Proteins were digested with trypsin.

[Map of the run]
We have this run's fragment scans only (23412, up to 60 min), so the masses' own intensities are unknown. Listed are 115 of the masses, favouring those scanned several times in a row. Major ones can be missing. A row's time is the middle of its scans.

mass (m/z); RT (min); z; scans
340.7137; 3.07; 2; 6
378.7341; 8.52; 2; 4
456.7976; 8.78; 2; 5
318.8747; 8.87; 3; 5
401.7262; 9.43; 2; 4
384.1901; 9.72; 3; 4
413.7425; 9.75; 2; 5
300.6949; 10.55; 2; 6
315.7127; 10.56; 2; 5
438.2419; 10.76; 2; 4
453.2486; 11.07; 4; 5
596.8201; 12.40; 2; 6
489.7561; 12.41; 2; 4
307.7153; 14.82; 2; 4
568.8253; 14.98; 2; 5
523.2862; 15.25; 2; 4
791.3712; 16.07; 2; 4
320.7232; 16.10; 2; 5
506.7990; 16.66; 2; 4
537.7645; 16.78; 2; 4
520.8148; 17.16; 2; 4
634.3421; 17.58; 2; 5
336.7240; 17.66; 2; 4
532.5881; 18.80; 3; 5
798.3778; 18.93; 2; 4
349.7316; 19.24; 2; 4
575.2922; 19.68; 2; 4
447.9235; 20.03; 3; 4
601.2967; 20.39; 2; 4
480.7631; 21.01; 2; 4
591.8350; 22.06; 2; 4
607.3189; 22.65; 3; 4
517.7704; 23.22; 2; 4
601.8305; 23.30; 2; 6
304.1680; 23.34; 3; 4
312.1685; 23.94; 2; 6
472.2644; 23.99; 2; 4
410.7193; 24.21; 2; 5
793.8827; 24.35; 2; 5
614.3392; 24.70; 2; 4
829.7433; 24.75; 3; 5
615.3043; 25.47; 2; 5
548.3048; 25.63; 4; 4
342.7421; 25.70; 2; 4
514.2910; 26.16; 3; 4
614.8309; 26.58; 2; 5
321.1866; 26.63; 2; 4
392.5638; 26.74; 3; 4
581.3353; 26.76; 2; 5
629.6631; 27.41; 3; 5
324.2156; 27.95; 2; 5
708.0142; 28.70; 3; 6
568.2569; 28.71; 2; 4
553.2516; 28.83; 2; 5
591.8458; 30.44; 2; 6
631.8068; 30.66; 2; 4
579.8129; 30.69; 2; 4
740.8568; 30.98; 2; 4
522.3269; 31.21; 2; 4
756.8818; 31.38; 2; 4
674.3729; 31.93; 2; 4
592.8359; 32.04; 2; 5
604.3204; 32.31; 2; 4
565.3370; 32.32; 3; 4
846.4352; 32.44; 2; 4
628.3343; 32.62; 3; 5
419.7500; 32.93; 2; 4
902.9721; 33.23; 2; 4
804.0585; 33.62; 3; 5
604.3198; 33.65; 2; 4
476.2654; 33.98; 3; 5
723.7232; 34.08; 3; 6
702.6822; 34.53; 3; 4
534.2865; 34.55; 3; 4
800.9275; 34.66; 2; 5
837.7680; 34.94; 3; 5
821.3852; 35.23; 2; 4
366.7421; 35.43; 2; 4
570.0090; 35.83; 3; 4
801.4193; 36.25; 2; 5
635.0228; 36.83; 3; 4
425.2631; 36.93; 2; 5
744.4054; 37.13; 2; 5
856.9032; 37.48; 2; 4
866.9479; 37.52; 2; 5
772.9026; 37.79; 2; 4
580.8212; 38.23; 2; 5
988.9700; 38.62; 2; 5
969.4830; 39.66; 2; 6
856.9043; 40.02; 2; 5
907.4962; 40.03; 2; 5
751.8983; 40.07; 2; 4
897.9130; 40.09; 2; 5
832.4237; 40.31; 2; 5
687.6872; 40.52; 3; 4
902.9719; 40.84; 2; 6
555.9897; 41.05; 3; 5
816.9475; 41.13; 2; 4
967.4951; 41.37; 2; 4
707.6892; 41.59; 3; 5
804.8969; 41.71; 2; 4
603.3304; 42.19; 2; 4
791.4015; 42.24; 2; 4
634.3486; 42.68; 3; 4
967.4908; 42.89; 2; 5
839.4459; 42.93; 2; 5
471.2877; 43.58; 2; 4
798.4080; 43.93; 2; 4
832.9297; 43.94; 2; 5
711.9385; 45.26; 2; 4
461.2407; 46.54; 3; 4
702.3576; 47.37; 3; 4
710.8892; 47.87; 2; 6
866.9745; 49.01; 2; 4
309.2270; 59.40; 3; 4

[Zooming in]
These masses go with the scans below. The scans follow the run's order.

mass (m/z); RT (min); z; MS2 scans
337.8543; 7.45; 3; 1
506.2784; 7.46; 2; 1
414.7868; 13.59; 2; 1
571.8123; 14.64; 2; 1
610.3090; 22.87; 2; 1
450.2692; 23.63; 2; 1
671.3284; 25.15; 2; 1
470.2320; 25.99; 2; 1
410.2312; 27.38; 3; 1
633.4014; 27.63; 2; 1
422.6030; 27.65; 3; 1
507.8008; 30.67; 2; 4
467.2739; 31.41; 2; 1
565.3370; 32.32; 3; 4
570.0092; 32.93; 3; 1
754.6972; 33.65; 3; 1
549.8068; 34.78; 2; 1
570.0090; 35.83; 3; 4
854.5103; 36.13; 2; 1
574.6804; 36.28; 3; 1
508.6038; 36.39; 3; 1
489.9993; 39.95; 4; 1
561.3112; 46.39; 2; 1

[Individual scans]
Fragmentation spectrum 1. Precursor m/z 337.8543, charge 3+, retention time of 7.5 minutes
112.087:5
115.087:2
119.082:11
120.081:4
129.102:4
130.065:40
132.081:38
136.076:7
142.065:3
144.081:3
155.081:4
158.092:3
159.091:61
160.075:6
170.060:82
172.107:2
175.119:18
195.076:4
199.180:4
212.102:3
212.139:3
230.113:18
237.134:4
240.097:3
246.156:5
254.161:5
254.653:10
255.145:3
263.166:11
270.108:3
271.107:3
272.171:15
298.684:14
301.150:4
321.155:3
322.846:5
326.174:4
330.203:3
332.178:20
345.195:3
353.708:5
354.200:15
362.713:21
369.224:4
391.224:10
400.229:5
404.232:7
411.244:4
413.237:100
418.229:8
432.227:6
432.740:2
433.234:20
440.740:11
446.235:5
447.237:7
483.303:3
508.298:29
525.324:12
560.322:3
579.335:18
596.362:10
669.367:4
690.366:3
Fragment annotation:
* 175.119 = y1
* 272.171 = y2
* 525.324 = y4
* 263.166 = y4^2
* 596.362 = y5
* 298.684 = y5^2
* 362.713 = y6^2
* 413.237 = y7^2
* 158.092 = y1-NH3
* 254.161 = y2-H2O
* 255.145 = y2-NH3
* 411.244 = y3-NH3
* 508.298 = y4-NH3
* 254.653 = y4-NH3^2
* 579.335 = y5-NH3
* 354.200 = y6-NH3^2
* 404.232 = y7-H2O^2
* 332.178 = parent-NH3^3
* 212.102 = internal TQ-H2O
* 230.113 = internal TQ
* 301.150 = internal TQA
* 112.087 = imm R-NH3
* 159.091 = imm W
Best hit: WTQAPRPR
Conf.: very strong

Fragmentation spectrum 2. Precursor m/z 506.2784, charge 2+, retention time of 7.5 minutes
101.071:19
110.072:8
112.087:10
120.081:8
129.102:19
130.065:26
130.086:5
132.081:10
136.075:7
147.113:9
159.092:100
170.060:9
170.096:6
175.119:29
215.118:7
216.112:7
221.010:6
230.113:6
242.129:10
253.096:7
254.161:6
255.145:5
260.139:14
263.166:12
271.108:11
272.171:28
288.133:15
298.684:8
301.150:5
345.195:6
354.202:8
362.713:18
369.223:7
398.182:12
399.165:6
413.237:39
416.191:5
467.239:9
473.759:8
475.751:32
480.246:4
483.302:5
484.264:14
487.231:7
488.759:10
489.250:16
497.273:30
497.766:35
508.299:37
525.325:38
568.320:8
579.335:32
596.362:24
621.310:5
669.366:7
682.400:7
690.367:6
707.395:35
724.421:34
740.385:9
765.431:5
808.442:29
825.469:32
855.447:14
The same neutral mass as scan 1, in a different charge state and at about the same time. Shared peaks include scan 1's y1, y2, y4, y4^2, y5, y5^2, y6^2 and y7^2.
Fragment annotation:
* 175.119 = y1
* 272.171 = y2
* 525.325 = y4
* 263.166 = y4^2
* 596.362 = y5
* 298.684 = y5^2
* 724.421 = y6
* 362.713 = y6^2
* 825.469 = y7
* 413.237 = y7^2
* 288.133 = b2
* 416.191 = b3
* 487.231 = b4
* 740.385 = b6
* 254.161 = y2-H2O
* 255.145 = y2-NH3
* 508.299 = y4-NH3
* 579.335 = y5-NH3
* 707.395 = y6-NH3
* 354.202 = y6-NH3^2
* 808.442 = y7-NH3
* 398.182 = b3-H2O
* 399.165 = b3-NH3
* 260.139 = a2
* 497.273 = parent-H2O^2
* 497.766 = parent-NH3^2
* 230.113 = internal TQ
* 301.150 = internal TQA
* 101.071 = imm Q
* 112.087 = imm R-NH3
* 159.092 = imm W
Best hit: WTQAPRPR
Conf.: very strong

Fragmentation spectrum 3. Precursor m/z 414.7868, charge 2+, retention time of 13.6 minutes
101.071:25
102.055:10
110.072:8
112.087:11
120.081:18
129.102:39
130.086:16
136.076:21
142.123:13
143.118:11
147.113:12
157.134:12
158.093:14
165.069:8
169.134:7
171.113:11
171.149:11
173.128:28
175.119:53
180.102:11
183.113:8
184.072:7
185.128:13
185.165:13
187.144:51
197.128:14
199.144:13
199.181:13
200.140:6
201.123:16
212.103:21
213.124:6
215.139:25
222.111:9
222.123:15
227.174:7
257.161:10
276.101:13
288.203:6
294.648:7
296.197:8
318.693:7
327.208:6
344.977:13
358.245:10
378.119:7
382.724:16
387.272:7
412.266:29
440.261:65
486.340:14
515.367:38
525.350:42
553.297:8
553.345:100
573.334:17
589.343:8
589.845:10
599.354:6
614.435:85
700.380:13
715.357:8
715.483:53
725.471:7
Fragment annotation: no assignments
Best hit: none found

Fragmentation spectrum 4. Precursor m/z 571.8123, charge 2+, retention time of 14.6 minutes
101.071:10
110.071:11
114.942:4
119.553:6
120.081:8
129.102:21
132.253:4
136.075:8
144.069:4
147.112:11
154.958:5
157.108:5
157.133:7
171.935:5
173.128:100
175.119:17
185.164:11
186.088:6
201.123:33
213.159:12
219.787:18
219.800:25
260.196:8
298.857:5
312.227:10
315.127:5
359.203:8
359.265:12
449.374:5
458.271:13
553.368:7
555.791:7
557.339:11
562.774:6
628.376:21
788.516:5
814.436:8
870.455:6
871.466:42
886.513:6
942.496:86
Fragment annotation:
* 175.119 = y1
* 359.203 = y3
* 458.271 = y4
* 557.339 = y5
* 628.376 = y6
* 814.436 = y8
* 942.496 = y10
* 201.123 = b2
* 157.108 = y1-H2O
* 173.128 = a2
* 186.088 = internal AGG
* 315.127 = internal AGGE
Best hit: TVAGGEAVVSPR
Conf.: very strong

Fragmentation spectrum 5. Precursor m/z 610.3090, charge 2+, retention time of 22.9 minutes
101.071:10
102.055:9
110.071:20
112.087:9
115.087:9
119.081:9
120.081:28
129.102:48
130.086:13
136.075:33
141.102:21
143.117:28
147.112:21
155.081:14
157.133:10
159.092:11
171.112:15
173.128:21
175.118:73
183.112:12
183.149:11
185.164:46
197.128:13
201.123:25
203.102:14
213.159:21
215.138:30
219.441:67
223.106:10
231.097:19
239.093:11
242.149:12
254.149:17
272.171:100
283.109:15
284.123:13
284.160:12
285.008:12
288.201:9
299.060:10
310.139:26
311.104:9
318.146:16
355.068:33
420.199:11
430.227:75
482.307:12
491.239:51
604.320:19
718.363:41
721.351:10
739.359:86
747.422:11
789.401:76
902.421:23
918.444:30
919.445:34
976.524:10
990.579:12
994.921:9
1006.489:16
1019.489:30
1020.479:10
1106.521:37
Fragment annotation:
* 175.118 = y1
* 420.199 = y3
* 491.239 = y4
* 604.320 = y5
* 718.363 = y6
* 789.401 = y7
* 918.444 = y8
* 1019.489 = y9
* 1106.521 = y10
* 201.123 = b2
* 183.112 = b2-H2O
* 284.160 = b3-H2O
* 173.128 = a2
* 102.055 = imm E
* 112.087 = imm R-NH3
* 919.445 = y8 M+1
Best hit: ISTEANIANMR
Conf.: very strong

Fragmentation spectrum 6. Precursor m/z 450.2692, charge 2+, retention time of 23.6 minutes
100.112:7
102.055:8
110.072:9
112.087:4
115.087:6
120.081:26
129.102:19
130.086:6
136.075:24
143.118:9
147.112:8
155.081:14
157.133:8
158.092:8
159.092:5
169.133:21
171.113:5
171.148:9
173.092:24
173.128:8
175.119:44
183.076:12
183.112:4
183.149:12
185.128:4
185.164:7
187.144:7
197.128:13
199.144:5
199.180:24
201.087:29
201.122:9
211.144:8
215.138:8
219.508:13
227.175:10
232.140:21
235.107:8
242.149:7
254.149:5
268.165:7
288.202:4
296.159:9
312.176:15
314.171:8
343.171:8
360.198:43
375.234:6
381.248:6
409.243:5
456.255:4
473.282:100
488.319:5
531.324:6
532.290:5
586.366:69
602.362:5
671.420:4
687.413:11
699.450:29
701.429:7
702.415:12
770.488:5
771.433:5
Fragment annotation:
* 175.119 = y1
* 232.140 = y2
* 360.198 = y3
* 473.282 = y4
* 586.366 = y5
* 699.450 = y6
* 770.488 = y7
* 201.087 = b2
* 314.171 = b3
* 158.092 = y1-NH3
* 343.171 = y3-NH3
* 456.255 = y4-NH3
* 183.076 = b2-H2O
* 296.159 = b3-H2O
* 409.243 = b4-H2O
* 102.055 = a1
* 173.092 = a2
* 157.133 = internal AL-CO
* 185.128 = internal AL
* 199.180 = internal LL-CO
* 227.175 = internal LL
* 242.149 = internal LQ
* 112.087 = imm R-NH3
Best hit: EALLLQGR
Conf.: very strong

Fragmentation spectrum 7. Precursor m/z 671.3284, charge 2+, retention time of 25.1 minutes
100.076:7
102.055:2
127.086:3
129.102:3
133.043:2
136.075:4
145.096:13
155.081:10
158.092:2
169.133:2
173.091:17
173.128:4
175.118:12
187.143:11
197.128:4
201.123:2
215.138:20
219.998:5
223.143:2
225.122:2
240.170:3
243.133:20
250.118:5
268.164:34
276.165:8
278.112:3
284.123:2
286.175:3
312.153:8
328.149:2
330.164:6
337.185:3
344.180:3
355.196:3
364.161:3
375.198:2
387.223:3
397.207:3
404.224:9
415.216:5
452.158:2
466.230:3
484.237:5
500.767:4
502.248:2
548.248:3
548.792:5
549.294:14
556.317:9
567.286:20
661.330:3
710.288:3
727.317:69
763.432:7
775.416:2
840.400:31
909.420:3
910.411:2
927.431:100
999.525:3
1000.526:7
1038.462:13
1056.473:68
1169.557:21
Fragment annotation: no assignments
Best hit: unassigned

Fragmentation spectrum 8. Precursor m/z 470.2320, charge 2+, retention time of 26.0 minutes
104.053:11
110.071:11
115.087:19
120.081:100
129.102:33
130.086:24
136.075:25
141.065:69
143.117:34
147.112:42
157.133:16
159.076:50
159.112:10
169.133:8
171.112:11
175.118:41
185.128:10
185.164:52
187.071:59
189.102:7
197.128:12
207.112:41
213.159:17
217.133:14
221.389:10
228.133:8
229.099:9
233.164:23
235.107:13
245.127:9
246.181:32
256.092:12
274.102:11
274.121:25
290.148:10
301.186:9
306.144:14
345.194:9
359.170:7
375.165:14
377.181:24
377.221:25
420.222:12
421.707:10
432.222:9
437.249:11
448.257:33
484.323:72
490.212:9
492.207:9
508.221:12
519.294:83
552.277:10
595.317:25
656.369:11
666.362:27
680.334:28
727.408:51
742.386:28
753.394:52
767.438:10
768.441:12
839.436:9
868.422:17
Fragment annotation:
* 147.112 = y1
* 246.181 = y2
* 377.221 = y3
* 448.257 = y4
* 519.294 = y5
* 666.362 = y6
* 753.394 = y7
* 868.422 = y8
* 187.071 = b2
* 274.102 = b3
* 492.207 = b5
* 129.102 = y1-H2O
* 130.086 = y1-NH3
* 256.092 = b3-H2O
* 159.076 = a2
* 274.121 = internal AAM
* 290.148 = internal FAA
* 306.144 = internal SFA
* 377.181 = internal SFAA
* 104.053 = imm M
* 120.081 = imm F
Best hit: ADSFAAMVK
Conf.: very strong

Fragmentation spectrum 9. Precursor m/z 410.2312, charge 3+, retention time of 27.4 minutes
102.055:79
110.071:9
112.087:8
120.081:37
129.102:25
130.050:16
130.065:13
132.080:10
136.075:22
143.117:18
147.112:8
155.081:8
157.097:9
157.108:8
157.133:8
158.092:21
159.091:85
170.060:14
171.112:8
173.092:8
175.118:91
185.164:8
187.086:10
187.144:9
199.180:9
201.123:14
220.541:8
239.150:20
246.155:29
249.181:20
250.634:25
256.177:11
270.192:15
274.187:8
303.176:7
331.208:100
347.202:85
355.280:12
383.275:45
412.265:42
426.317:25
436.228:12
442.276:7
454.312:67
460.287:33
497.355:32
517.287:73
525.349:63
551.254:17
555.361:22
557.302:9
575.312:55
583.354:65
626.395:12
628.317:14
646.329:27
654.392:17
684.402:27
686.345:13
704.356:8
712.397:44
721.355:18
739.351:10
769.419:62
Fragment annotation:
* 175.118 = y1
* 274.187 = y2
* 331.208 = y3
* 517.287 = y4
* 646.329 = y5
* 270.192 = b2
* 383.275 = b3
* 454.312 = b4
* 583.354 = b5
* 712.397 = b6
* 157.108 = y1-H2O
* 158.092 = y1-NH3
* 256.177 = y2-H2O
* 250.634 = y4-NH3^2
* 628.317 = y5-H2O
* 355.280 = a3
* 426.317 = a4
* 555.361 = a5
* 684.402 = a6
* 129.102 = internal GV-CO
* 157.097 = internal GV
* 102.055 = imm E
* 112.087 = imm R-NH3
* 159.091 = imm W
Best hit: RILAEEWGVR
Conf.: very strong

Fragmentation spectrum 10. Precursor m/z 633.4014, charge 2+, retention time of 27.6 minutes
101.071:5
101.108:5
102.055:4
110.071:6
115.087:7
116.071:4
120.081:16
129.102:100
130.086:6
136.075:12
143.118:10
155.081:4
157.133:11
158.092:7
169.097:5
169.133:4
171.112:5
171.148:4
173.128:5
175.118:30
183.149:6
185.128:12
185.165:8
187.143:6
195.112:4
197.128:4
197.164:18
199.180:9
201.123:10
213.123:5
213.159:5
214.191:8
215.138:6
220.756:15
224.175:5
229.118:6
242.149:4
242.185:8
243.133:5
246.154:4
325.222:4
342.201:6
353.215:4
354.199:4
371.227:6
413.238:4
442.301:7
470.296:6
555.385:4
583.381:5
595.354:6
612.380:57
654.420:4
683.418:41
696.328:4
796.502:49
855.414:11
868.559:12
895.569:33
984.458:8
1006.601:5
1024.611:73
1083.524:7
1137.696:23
Fragment annotation:
* 175.118 = y1
* 246.154 = y2
* 612.380 = y6
* 683.418 = y7
* 796.502 = y8
* 895.569 = y9
* 1024.611 = y10
* 1137.696 = y11
* 242.185 = b2
* 371.227 = b3
* 470.296 = b4
* 583.381 = b5
* 654.420 = b6
* 158.092 = y1-NH3
* 595.354 = y6-NH3
* 1006.601 = y10-H2O
* 224.175 = b2-H2O
* 353.215 = b3-H2O
* 354.199 = b3-NH3
* 101.108 = a1
* 214.191 = a2
* 442.301 = a4
* 555.385 = a5
* 155.081 = internal PG
* 157.133 = internal LA-CO
* 169.097 = internal AP
* 185.128 = internal LA
* 185.165 = internal VL-CO
* 201.123 = internal EV-CO
* 213.159 = internal VL
* 215.138 = internal IE-CO
* 229.118 = internal EV
* 243.133 = internal IE
* 342.201 = internal IEV
* 413.238 = internal EVLA
* 102.055 = imm E
Best hit: KIEVLAPGVIAR
Conf.: very strong

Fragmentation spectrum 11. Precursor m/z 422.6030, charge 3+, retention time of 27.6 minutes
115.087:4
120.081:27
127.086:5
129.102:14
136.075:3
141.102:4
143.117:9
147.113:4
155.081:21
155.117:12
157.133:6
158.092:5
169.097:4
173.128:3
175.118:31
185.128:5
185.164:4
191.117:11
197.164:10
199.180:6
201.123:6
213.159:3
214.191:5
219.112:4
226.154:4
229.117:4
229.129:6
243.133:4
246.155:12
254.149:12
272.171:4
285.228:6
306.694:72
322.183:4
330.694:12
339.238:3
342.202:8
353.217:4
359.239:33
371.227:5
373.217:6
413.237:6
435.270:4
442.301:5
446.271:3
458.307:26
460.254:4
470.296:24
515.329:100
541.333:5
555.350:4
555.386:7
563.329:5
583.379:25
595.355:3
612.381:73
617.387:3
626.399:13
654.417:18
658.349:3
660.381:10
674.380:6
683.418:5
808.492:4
Same neutral mass as scan 10, at another charge and at about the same time. The peaks in common include that scan's b3, b4, b5, b6, y1, y2, y6 and y7.
Fragment annotation:
* 175.118 = y1
* 246.155 = y2
* 359.239 = y3
* 458.307 = y4
* 515.329 = y5
* 612.381 = y6
* 306.694 = y6^2
* 683.418 = y7
* 371.227 = b3
* 470.296 = b4
* 583.379 = b5
* 654.417 = b6
* 808.492 = b8
* 158.092 = y1-NH3
* 229.129 = y2-NH3
* 595.355 = y6-NH3
* 353.217 = b3-H2O
* 214.191 = a2
* 442.301 = a4
* 555.386 = a5
* 127.086 = internal PG-CO
* 141.102 = internal AP-CO
* 155.081 = internal PG
* 157.133 = internal LA-CO
* 169.097 = internal AP
* 185.128 = internal LA
* 185.164 = internal VL-CO
* 201.123 = internal EV-CO
* 213.159 = internal VL
* 229.117 = internal EV
* 243.133 = internal IE
* 254.149 = internal PGV
* 342.202 = internal IEV
* 413.237 = internal EVLA
Best hit: KIEVLAPGVIAR
Conf.: very strong

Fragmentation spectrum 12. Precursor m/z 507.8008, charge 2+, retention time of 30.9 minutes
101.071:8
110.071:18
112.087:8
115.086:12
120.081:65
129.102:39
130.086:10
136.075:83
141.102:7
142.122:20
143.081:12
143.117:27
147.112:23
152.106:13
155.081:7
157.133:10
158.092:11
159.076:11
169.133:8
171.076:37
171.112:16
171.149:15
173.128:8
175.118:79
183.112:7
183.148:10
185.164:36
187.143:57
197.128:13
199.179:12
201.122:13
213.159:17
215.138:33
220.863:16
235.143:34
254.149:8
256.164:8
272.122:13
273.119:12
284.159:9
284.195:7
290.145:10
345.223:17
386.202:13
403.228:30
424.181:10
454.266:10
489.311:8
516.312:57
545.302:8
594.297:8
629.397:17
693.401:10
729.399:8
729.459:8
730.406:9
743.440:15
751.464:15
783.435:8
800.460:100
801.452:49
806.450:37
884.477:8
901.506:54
Fragment annotation:
* 175.118 = y1
* 290.145 = y2
* 403.228 = y3
* 516.312 = y4
* 629.397 = y5
* 743.440 = y6
* 800.460 = y7
* 901.506 = y8
* 215.138 = b2
* 386.202 = b4
* 158.092 = y1-NH3
* 273.119 = y2-NH3
* 783.435 = y7-NH3
* 884.477 = y8-NH3
* 197.128 = b2-H2O
* 254.149 = b3-H2O
* 187.143 = a2
* 112.087 = imm R-NH3
Best hit: LTGNILLDR
Conf.: very strong

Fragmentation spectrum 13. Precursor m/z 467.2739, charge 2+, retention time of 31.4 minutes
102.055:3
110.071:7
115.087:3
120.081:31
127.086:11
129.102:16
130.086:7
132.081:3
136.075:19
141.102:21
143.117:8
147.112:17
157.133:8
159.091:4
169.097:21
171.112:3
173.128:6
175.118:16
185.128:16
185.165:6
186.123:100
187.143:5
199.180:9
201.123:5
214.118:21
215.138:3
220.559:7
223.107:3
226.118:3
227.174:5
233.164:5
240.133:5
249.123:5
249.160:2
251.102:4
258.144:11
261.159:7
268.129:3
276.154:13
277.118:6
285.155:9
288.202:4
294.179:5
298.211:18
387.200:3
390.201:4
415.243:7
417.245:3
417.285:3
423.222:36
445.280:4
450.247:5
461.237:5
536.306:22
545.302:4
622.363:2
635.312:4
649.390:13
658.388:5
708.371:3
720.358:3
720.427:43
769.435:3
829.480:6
Fragment annotation:
* 147.112 = y1
* 276.154 = y2
* 423.222 = y3
* 536.306 = y4
* 649.390 = y5
* 720.427 = y6
* 214.118 = b2
* 285.155 = b3
* 658.388 = b6
* 129.102 = y1-H2O
* 130.086 = y1-NH3
* 258.144 = y2-H2O
* 268.129 = b3-NH3
* 186.123 = a2
* 143.117 = internal VA-CO
* 157.133 = internal AL-CO
* 171.112 = internal VA
* 185.128 = internal AL
* 199.180 = internal LL-CO
* 227.174 = internal LL
* 233.164 = internal LF-CO
* 249.123 = internal FE-CO
* 261.159 = internal LF
* 277.118 = internal FE
* 298.211 = internal ALL
* 390.201 = internal LFE
* 445.280 = internal ALLF
* 102.055 = imm E
* 120.081 = imm F
Best hit: NVALLFEK
Conf.: very strong

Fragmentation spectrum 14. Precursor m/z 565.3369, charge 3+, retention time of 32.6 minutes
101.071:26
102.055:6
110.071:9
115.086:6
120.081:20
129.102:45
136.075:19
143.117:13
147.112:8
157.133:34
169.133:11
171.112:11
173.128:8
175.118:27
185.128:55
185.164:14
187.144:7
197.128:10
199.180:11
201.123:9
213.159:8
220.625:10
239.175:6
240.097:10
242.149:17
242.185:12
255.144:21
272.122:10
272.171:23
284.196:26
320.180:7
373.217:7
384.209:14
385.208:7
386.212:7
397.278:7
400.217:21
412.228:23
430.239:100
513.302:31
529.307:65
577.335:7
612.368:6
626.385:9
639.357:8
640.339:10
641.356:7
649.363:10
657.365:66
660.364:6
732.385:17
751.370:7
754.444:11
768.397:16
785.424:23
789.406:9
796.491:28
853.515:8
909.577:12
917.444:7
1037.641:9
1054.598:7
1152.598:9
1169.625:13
Fragment annotation:
* 175.118 = y1
* 272.171 = y2
* 373.217 = y3
* 430.239 = y4
* 529.307 = y5
* 657.365 = y6
* 785.424 = y7
* 1054.598 = y10
* 1169.625 = y11
* 649.363 = y12^2
* 185.128 = b2
* 284.196 = b3
* 397.278 = b4
* 796.491 = b8
* 909.577 = b9
* 1037.641 = b10
* 255.144 = y2-NH3
* 412.228 = y4-H2O
* 639.357 = y6-H2O
* 640.339 = y6-NH3
* 320.180 = y6-H2O^2
* 768.397 = y7-NH3
* 384.209 = y7-H2O^2
* 1152.598 = y11-NH3
* 157.133 = a2
* 143.117 = internal AV-CO
* 171.112 = internal AV
* 185.164 = internal VL-CO
* 213.159 = internal VL
* 242.149 = internal LQ
* 242.185 = internal LK
* 272.122 = internal DGV
* 385.208 = internal DGVL
* 400.217 = internal KDGV
* 101.071 = imm Q
Best hit: IAVLKDGVLQQVGTPR
Conf.: very strong

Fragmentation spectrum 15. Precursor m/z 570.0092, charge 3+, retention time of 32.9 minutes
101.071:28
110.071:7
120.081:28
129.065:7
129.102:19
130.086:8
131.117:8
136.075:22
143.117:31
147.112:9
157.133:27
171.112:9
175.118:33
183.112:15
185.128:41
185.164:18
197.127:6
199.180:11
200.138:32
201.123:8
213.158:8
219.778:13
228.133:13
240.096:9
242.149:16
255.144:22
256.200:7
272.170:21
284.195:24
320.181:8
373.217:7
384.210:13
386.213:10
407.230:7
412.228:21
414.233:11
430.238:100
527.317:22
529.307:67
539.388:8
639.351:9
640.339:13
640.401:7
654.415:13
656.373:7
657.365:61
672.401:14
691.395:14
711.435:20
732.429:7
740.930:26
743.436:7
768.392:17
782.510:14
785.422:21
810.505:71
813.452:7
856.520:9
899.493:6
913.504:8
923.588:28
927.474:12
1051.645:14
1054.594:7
Compared with scan 14, this peptide measures about 14.02 Da heavier. Shared peaks include scan 14's y1, y2, y3, y4, y5, y6, y7 and y10. Shifted by that mass, divided by the ion's charge: that scan's b8 to 810.505, b9 to 923.588, b10 to 1051.645, y12^2 to 656.373.
Fragment annotation:
* 175.118 = y1
* 272.170 = y2
* 373.217 = y3
* 430.238 = y4
* 529.307 = y5
* 657.365 = y6
* 785.422 = y7
* 1054.594 = y10
* 656.373 = y12^2
* 185.128 = b2
* 284.195 = b3
* 539.388 = b5
* 654.415 = b6
* 711.435 = b7
* 810.505 = b8
* 923.588 = b9
* 1051.645 = b10
* 255.144 = y2-NH3
* 412.228 = y4-H2O
* 639.351 = y6-H2O
* 640.339 = y6-NH3
* 320.181 = y6-H2O^2
* 768.392 = y7-NH3
* 384.210 = y7-H2O^2
* 157.133 = a2
* 256.200 = a3
* 782.510 = a8
* 143.117 = internal AV-CO
* 171.112 = internal AV
* 185.164 = internal VL-CO
* 200.138 = internal QV-CO
* 213.158 = internal VL
* 228.133 = internal QV
* 242.149 = internal LQ
* 414.233 = internal K[Methyl]DGV
* 101.071 = imm Q
Best hit: IAVLK[Methyl]DGVLQQVGTPR
Conf.: moderate
Other candidates: IAVLKD[Methyl]GVLQQVGTPR [very weak]
Too few site-determining ions to place the modification firmly.

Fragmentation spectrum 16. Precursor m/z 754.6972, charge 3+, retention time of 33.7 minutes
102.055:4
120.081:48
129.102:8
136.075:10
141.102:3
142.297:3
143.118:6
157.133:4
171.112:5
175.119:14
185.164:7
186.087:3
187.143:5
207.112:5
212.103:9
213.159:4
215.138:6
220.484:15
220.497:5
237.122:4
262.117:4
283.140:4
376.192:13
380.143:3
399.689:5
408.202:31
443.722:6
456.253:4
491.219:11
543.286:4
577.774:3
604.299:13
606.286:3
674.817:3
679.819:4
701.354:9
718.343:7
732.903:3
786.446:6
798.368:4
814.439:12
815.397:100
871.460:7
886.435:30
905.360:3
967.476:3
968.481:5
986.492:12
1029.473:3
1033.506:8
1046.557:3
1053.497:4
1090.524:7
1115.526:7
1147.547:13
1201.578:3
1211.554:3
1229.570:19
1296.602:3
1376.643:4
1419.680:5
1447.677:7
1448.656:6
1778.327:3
Fragment annotation:
* 175.119 = y1
* 376.192 = y3
* 491.219 = y4
* 604.299 = y5
* 718.343 = y6
* 815.397 = y7
* 408.202 = y7^2
* 886.435 = y8
* 443.722 = y8^2
* 1033.506 = y9
* 1090.524 = y10
* 1147.547 = y11
* 456.253 = b4
* 543.286 = b5
* 701.354 = b7
* 814.439 = b8
* 871.460 = b9
* 986.492 = b10
* 1115.526 = b11
* 1229.570 = b13
* 1376.643 = b14
* 1447.677 = b15
* 798.368 = y7-NH3
* 399.689 = y7-NH3^2
* 968.481 = b10-H2O
* 577.774 = b12-H2O^2
* 1211.554 = b13-H2O
* 606.286 = b13-H2O^2
* 679.819 = b14-H2O^2
* 102.055 = a1
* 786.446 = a8
* 1201.578 = a13
* 1419.680 = a15
* 143.118 = internal GL-CO
* 171.112 = internal GL
* 212.103 = internal PN
* 262.117 = internal GGF
* 283.140 = internal APN
* 120.081 = imm F
Best hit: ERGLSTGLGDEGGFAPNLDSNR
Conf.: very strong

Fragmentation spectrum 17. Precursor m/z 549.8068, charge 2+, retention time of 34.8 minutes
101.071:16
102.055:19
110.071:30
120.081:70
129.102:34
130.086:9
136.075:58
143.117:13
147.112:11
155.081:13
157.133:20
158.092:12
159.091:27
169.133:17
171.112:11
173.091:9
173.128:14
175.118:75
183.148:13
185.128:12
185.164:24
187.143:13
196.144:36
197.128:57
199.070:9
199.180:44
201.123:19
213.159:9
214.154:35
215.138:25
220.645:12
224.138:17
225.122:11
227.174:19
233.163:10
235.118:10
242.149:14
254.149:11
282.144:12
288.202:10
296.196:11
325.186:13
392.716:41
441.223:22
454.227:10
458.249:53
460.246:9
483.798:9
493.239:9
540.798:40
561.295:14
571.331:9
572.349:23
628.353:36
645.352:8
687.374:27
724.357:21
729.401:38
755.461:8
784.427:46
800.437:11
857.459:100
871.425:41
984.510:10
Fragment annotation:
* 175.118 = y1
* 458.249 = y3
* 571.331 = y4
* 628.353 = y5
* 729.401 = y6
* 800.437 = y7
* 857.459 = y8
* 242.149 = b2
* 158.092 = y1-NH3
* 441.223 = y3-NH3
* 224.138 = b2-H2O
* 225.122 = b2-NH3
* 282.144 = b3-NH3
* 454.227 = b5-NH3
* 101.071 = a1
* 214.154 = a2
* 540.798 = parent-H2O^2
* 159.091 = imm W
Best hit: QLGATGLPWR
Conf.: very strong

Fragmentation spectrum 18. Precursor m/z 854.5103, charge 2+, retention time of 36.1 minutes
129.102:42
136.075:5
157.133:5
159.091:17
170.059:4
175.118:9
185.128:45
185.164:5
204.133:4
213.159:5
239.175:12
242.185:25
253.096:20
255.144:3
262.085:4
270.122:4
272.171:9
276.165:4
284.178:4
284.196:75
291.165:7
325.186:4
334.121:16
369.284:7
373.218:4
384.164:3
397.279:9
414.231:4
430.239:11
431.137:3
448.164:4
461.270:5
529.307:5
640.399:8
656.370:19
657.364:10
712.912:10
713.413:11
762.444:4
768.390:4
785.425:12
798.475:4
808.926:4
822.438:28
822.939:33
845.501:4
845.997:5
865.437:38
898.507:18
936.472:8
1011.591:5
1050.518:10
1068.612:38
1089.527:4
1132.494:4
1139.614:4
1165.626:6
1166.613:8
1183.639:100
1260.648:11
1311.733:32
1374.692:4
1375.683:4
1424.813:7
Fragment annotation: no assignments
Best hit: no peptide assigned

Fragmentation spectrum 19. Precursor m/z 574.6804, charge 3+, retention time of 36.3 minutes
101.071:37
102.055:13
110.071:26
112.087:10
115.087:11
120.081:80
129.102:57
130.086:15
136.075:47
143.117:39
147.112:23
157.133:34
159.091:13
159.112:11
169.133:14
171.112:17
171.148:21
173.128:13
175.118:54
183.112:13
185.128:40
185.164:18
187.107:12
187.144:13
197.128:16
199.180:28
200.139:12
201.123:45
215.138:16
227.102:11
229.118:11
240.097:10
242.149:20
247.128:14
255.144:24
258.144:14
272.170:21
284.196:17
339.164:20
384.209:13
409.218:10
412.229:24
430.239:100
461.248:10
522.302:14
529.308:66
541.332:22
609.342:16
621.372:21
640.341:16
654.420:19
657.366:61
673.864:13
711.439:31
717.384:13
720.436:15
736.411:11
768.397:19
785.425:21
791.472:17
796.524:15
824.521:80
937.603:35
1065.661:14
Fragment annotation: no assignments
Best hit: no confident match

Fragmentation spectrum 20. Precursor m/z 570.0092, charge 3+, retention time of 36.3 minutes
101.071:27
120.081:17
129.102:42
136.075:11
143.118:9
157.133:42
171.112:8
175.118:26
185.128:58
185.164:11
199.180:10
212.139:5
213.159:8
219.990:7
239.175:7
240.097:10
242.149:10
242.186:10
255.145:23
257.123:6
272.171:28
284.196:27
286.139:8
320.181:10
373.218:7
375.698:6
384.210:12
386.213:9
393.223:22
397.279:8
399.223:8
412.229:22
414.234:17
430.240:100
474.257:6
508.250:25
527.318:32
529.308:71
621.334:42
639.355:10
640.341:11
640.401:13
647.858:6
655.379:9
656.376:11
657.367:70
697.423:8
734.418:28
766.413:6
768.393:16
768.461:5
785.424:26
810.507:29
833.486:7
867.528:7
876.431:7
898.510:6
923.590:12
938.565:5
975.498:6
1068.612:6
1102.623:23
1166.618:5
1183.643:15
Fragment annotation: no assignments
Best hit: none found

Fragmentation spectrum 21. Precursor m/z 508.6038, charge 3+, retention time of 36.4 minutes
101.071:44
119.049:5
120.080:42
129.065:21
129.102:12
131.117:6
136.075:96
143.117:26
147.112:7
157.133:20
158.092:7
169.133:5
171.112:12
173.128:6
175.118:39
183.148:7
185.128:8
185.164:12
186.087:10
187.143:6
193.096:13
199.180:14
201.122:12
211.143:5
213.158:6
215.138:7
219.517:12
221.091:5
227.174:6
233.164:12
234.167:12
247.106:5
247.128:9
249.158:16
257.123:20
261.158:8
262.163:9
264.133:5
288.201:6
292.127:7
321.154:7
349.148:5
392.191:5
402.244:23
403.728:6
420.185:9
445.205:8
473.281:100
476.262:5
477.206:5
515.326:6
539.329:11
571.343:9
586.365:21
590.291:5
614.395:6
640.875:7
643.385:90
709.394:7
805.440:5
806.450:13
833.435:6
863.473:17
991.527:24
Fragment annotation:
* 175.118 = y1
* 288.201 = y2
* 402.244 = y3
* 473.281 = y4
* 586.365 = y5
* 643.385 = y6
* 806.450 = y7
* 403.728 = y7^2
* 863.473 = y8
* 991.527 = y10
* 129.065 = b2
* 257.123 = b3
* 420.185 = b4
* 590.291 = b6
* 158.092 = y1-NH3
* 101.071 = a2
* 392.191 = a4
* 143.117 = internal IG-CO
* 157.133 = internal IA-CO
* 171.112 = internal IG
* 185.128 = internal IA
* 186.087 = internal AN
* 193.096 = internal GY-CO
* 221.091 = internal GY
* 264.133 = internal QY-CO
* 292.127 = internal QY
* 349.148 = internal GAGY
* 136.075 = imm Y
Best hit: GAQYIGAGYGIANIR
Conf.: very strong

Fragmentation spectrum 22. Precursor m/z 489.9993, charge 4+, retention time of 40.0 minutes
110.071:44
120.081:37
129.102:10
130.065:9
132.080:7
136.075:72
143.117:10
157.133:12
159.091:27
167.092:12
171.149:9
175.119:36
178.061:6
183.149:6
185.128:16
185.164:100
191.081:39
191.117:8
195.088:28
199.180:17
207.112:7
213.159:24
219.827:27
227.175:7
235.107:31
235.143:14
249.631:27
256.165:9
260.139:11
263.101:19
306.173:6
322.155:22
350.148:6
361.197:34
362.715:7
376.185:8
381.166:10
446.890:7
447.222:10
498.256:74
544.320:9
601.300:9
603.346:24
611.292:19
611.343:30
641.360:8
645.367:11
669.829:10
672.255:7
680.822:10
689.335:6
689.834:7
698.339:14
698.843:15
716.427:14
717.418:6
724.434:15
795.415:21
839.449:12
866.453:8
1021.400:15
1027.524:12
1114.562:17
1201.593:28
Fragment annotation:
* 175.119 = y1
* 361.197 = y2
* 498.256 = y3
* 249.631 = y3^2
* 611.343 = y4
* 306.173 = y4^2
* 362.715 = y5^2
* 839.449 = y6
* 1027.524 = y8
* 1114.562 = y9
* 1201.593 = y10
* 601.300 = y10^2
* 669.829 = y11^2
* 446.890 = y11^3
* 698.339 = y12^2
* 213.159 = b2
* 689.335 = y12-H2O^2
* 185.164 = a2
* 167.092 = internal GH-CO
* 195.088 = internal GH
* 199.180 = internal LL-CO
* 227.175 = internal LL
* 322.155 = internal YW-CO
* 350.148 = internal YW
* 381.166 = internal WGH
* 110.071 = imm H
* 136.075 = imm Y
* 159.091 = imm W
* 447.222 = y11^3 M+1
* 689.834 = y12-H2O^2 M+1
* 698.843 = y12^2 M+1
Best hit: LVYWGHSSSTDLLHWR
Conf.: very strong

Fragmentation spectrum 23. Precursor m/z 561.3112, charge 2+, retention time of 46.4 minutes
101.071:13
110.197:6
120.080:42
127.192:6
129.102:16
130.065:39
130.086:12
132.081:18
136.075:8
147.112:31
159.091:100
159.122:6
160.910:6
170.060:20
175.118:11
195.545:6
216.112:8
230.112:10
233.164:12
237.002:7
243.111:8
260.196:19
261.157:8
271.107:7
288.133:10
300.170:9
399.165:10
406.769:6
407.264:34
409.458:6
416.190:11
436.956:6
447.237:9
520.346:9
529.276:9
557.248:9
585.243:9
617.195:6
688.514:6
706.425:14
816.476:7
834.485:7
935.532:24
Fragment annotation:
* 147.112 = y1
* 260.196 = y2
* 407.264 = y3
* 520.346 = y4
* 706.425 = y5
* 834.485 = y6
* 935.532 = y7
* 288.133 = b2
* 416.190 = b3
* 129.102 = y1-H2O
* 130.086 = y1-NH3
* 399.165 = b3-NH3
* 585.243 = b4-NH3
* 230.112 = internal TQ
* 233.164 = internal IF-CO
* 261.157 = internal IF
* 300.170 = internal WI
* 447.237 = internal WIF
* 529.276 = internal TQWI
* 101.071 = imm Q
* 120.080 = imm F
* 159.091 = imm W
Best hit: WTQWIFLK
Conf.: very strong

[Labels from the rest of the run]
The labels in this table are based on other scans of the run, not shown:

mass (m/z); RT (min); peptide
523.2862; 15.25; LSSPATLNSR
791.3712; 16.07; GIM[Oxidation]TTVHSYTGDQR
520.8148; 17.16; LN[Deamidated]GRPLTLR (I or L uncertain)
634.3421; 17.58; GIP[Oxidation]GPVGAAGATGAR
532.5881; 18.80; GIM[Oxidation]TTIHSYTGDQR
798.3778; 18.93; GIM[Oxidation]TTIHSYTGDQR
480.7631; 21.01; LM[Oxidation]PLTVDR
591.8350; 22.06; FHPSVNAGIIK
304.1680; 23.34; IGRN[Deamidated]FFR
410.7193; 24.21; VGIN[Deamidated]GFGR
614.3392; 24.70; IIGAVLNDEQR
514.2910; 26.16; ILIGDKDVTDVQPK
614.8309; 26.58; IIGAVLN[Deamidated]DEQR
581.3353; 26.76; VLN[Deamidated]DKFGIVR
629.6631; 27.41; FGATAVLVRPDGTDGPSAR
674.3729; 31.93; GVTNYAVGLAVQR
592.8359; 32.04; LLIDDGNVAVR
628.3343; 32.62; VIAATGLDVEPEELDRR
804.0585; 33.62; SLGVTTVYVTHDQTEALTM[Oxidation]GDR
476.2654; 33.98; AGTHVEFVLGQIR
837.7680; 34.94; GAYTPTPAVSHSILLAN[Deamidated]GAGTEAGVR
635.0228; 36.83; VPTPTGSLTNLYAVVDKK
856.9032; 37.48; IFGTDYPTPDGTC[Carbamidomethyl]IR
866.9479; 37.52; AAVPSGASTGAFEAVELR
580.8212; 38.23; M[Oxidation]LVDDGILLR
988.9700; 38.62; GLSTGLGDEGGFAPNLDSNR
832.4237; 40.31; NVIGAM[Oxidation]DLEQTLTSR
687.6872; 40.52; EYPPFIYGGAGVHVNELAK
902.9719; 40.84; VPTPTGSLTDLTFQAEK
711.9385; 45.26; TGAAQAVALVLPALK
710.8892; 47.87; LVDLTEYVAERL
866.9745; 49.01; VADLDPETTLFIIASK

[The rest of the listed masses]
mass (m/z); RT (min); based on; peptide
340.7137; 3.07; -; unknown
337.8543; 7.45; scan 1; WTQAPRPR
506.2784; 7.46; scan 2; WTQAPRPR
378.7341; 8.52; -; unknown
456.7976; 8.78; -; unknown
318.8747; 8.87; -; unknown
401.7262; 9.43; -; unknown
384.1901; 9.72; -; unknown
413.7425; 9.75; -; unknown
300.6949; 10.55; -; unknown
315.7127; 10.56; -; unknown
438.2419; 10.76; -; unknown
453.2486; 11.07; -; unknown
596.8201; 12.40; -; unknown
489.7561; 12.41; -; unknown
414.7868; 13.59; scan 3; unknown
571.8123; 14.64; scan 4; TVAGGEAVVSPR
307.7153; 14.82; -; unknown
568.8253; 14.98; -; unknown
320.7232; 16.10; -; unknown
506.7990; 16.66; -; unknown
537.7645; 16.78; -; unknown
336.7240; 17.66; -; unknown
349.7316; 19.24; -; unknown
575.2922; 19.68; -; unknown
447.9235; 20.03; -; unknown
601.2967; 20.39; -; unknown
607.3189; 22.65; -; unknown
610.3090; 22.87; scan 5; ISTEANIANMR
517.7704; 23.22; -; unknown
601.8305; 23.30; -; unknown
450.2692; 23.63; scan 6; EALLLQGR
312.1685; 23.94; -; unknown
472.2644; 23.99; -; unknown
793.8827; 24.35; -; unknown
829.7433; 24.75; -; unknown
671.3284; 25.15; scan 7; unknown
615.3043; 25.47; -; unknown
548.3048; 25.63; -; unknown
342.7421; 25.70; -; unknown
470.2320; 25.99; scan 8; ADSFAAMVK
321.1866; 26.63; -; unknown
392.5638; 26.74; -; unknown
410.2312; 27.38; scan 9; RILAEEWGVR
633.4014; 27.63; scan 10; KIEVLAPGVIAR
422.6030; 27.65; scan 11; KIEVLAPGVIAR
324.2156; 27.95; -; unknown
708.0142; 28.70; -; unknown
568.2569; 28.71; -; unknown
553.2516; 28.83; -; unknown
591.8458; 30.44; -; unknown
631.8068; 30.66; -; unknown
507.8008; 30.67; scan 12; LTGNILLDR
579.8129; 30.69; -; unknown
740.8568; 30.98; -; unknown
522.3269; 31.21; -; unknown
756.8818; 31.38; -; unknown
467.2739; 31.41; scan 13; NVALLFEK
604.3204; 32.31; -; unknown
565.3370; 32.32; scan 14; IAVLKDGVLQQVGTPR
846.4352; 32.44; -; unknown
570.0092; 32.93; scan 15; IAVLK[Methyl]DGVLQQVGTPR (site uncertain)
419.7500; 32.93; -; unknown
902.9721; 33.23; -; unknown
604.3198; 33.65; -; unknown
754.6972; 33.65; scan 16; ERGLSTGLGDEGGFAPNLDSNR
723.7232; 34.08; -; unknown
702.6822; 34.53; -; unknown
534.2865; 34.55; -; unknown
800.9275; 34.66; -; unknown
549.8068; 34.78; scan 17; QLGATGLPWR
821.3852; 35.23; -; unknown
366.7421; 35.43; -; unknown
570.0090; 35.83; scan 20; unknown
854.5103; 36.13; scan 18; unknown
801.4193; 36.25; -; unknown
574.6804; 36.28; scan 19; unknown
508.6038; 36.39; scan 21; GAQYIGAGYGIANIR
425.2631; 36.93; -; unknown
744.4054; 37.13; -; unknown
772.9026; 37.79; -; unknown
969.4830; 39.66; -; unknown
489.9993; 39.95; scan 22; LVYWGHSSSTDLLHWR
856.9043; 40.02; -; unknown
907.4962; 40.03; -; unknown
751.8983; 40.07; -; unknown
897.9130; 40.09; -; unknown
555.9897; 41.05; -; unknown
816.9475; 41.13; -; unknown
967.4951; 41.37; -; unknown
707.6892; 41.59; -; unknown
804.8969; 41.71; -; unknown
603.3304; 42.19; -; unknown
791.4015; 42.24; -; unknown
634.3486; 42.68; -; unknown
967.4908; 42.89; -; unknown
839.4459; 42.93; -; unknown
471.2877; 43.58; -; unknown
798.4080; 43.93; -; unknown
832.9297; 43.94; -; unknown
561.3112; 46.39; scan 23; WTQWIFLK
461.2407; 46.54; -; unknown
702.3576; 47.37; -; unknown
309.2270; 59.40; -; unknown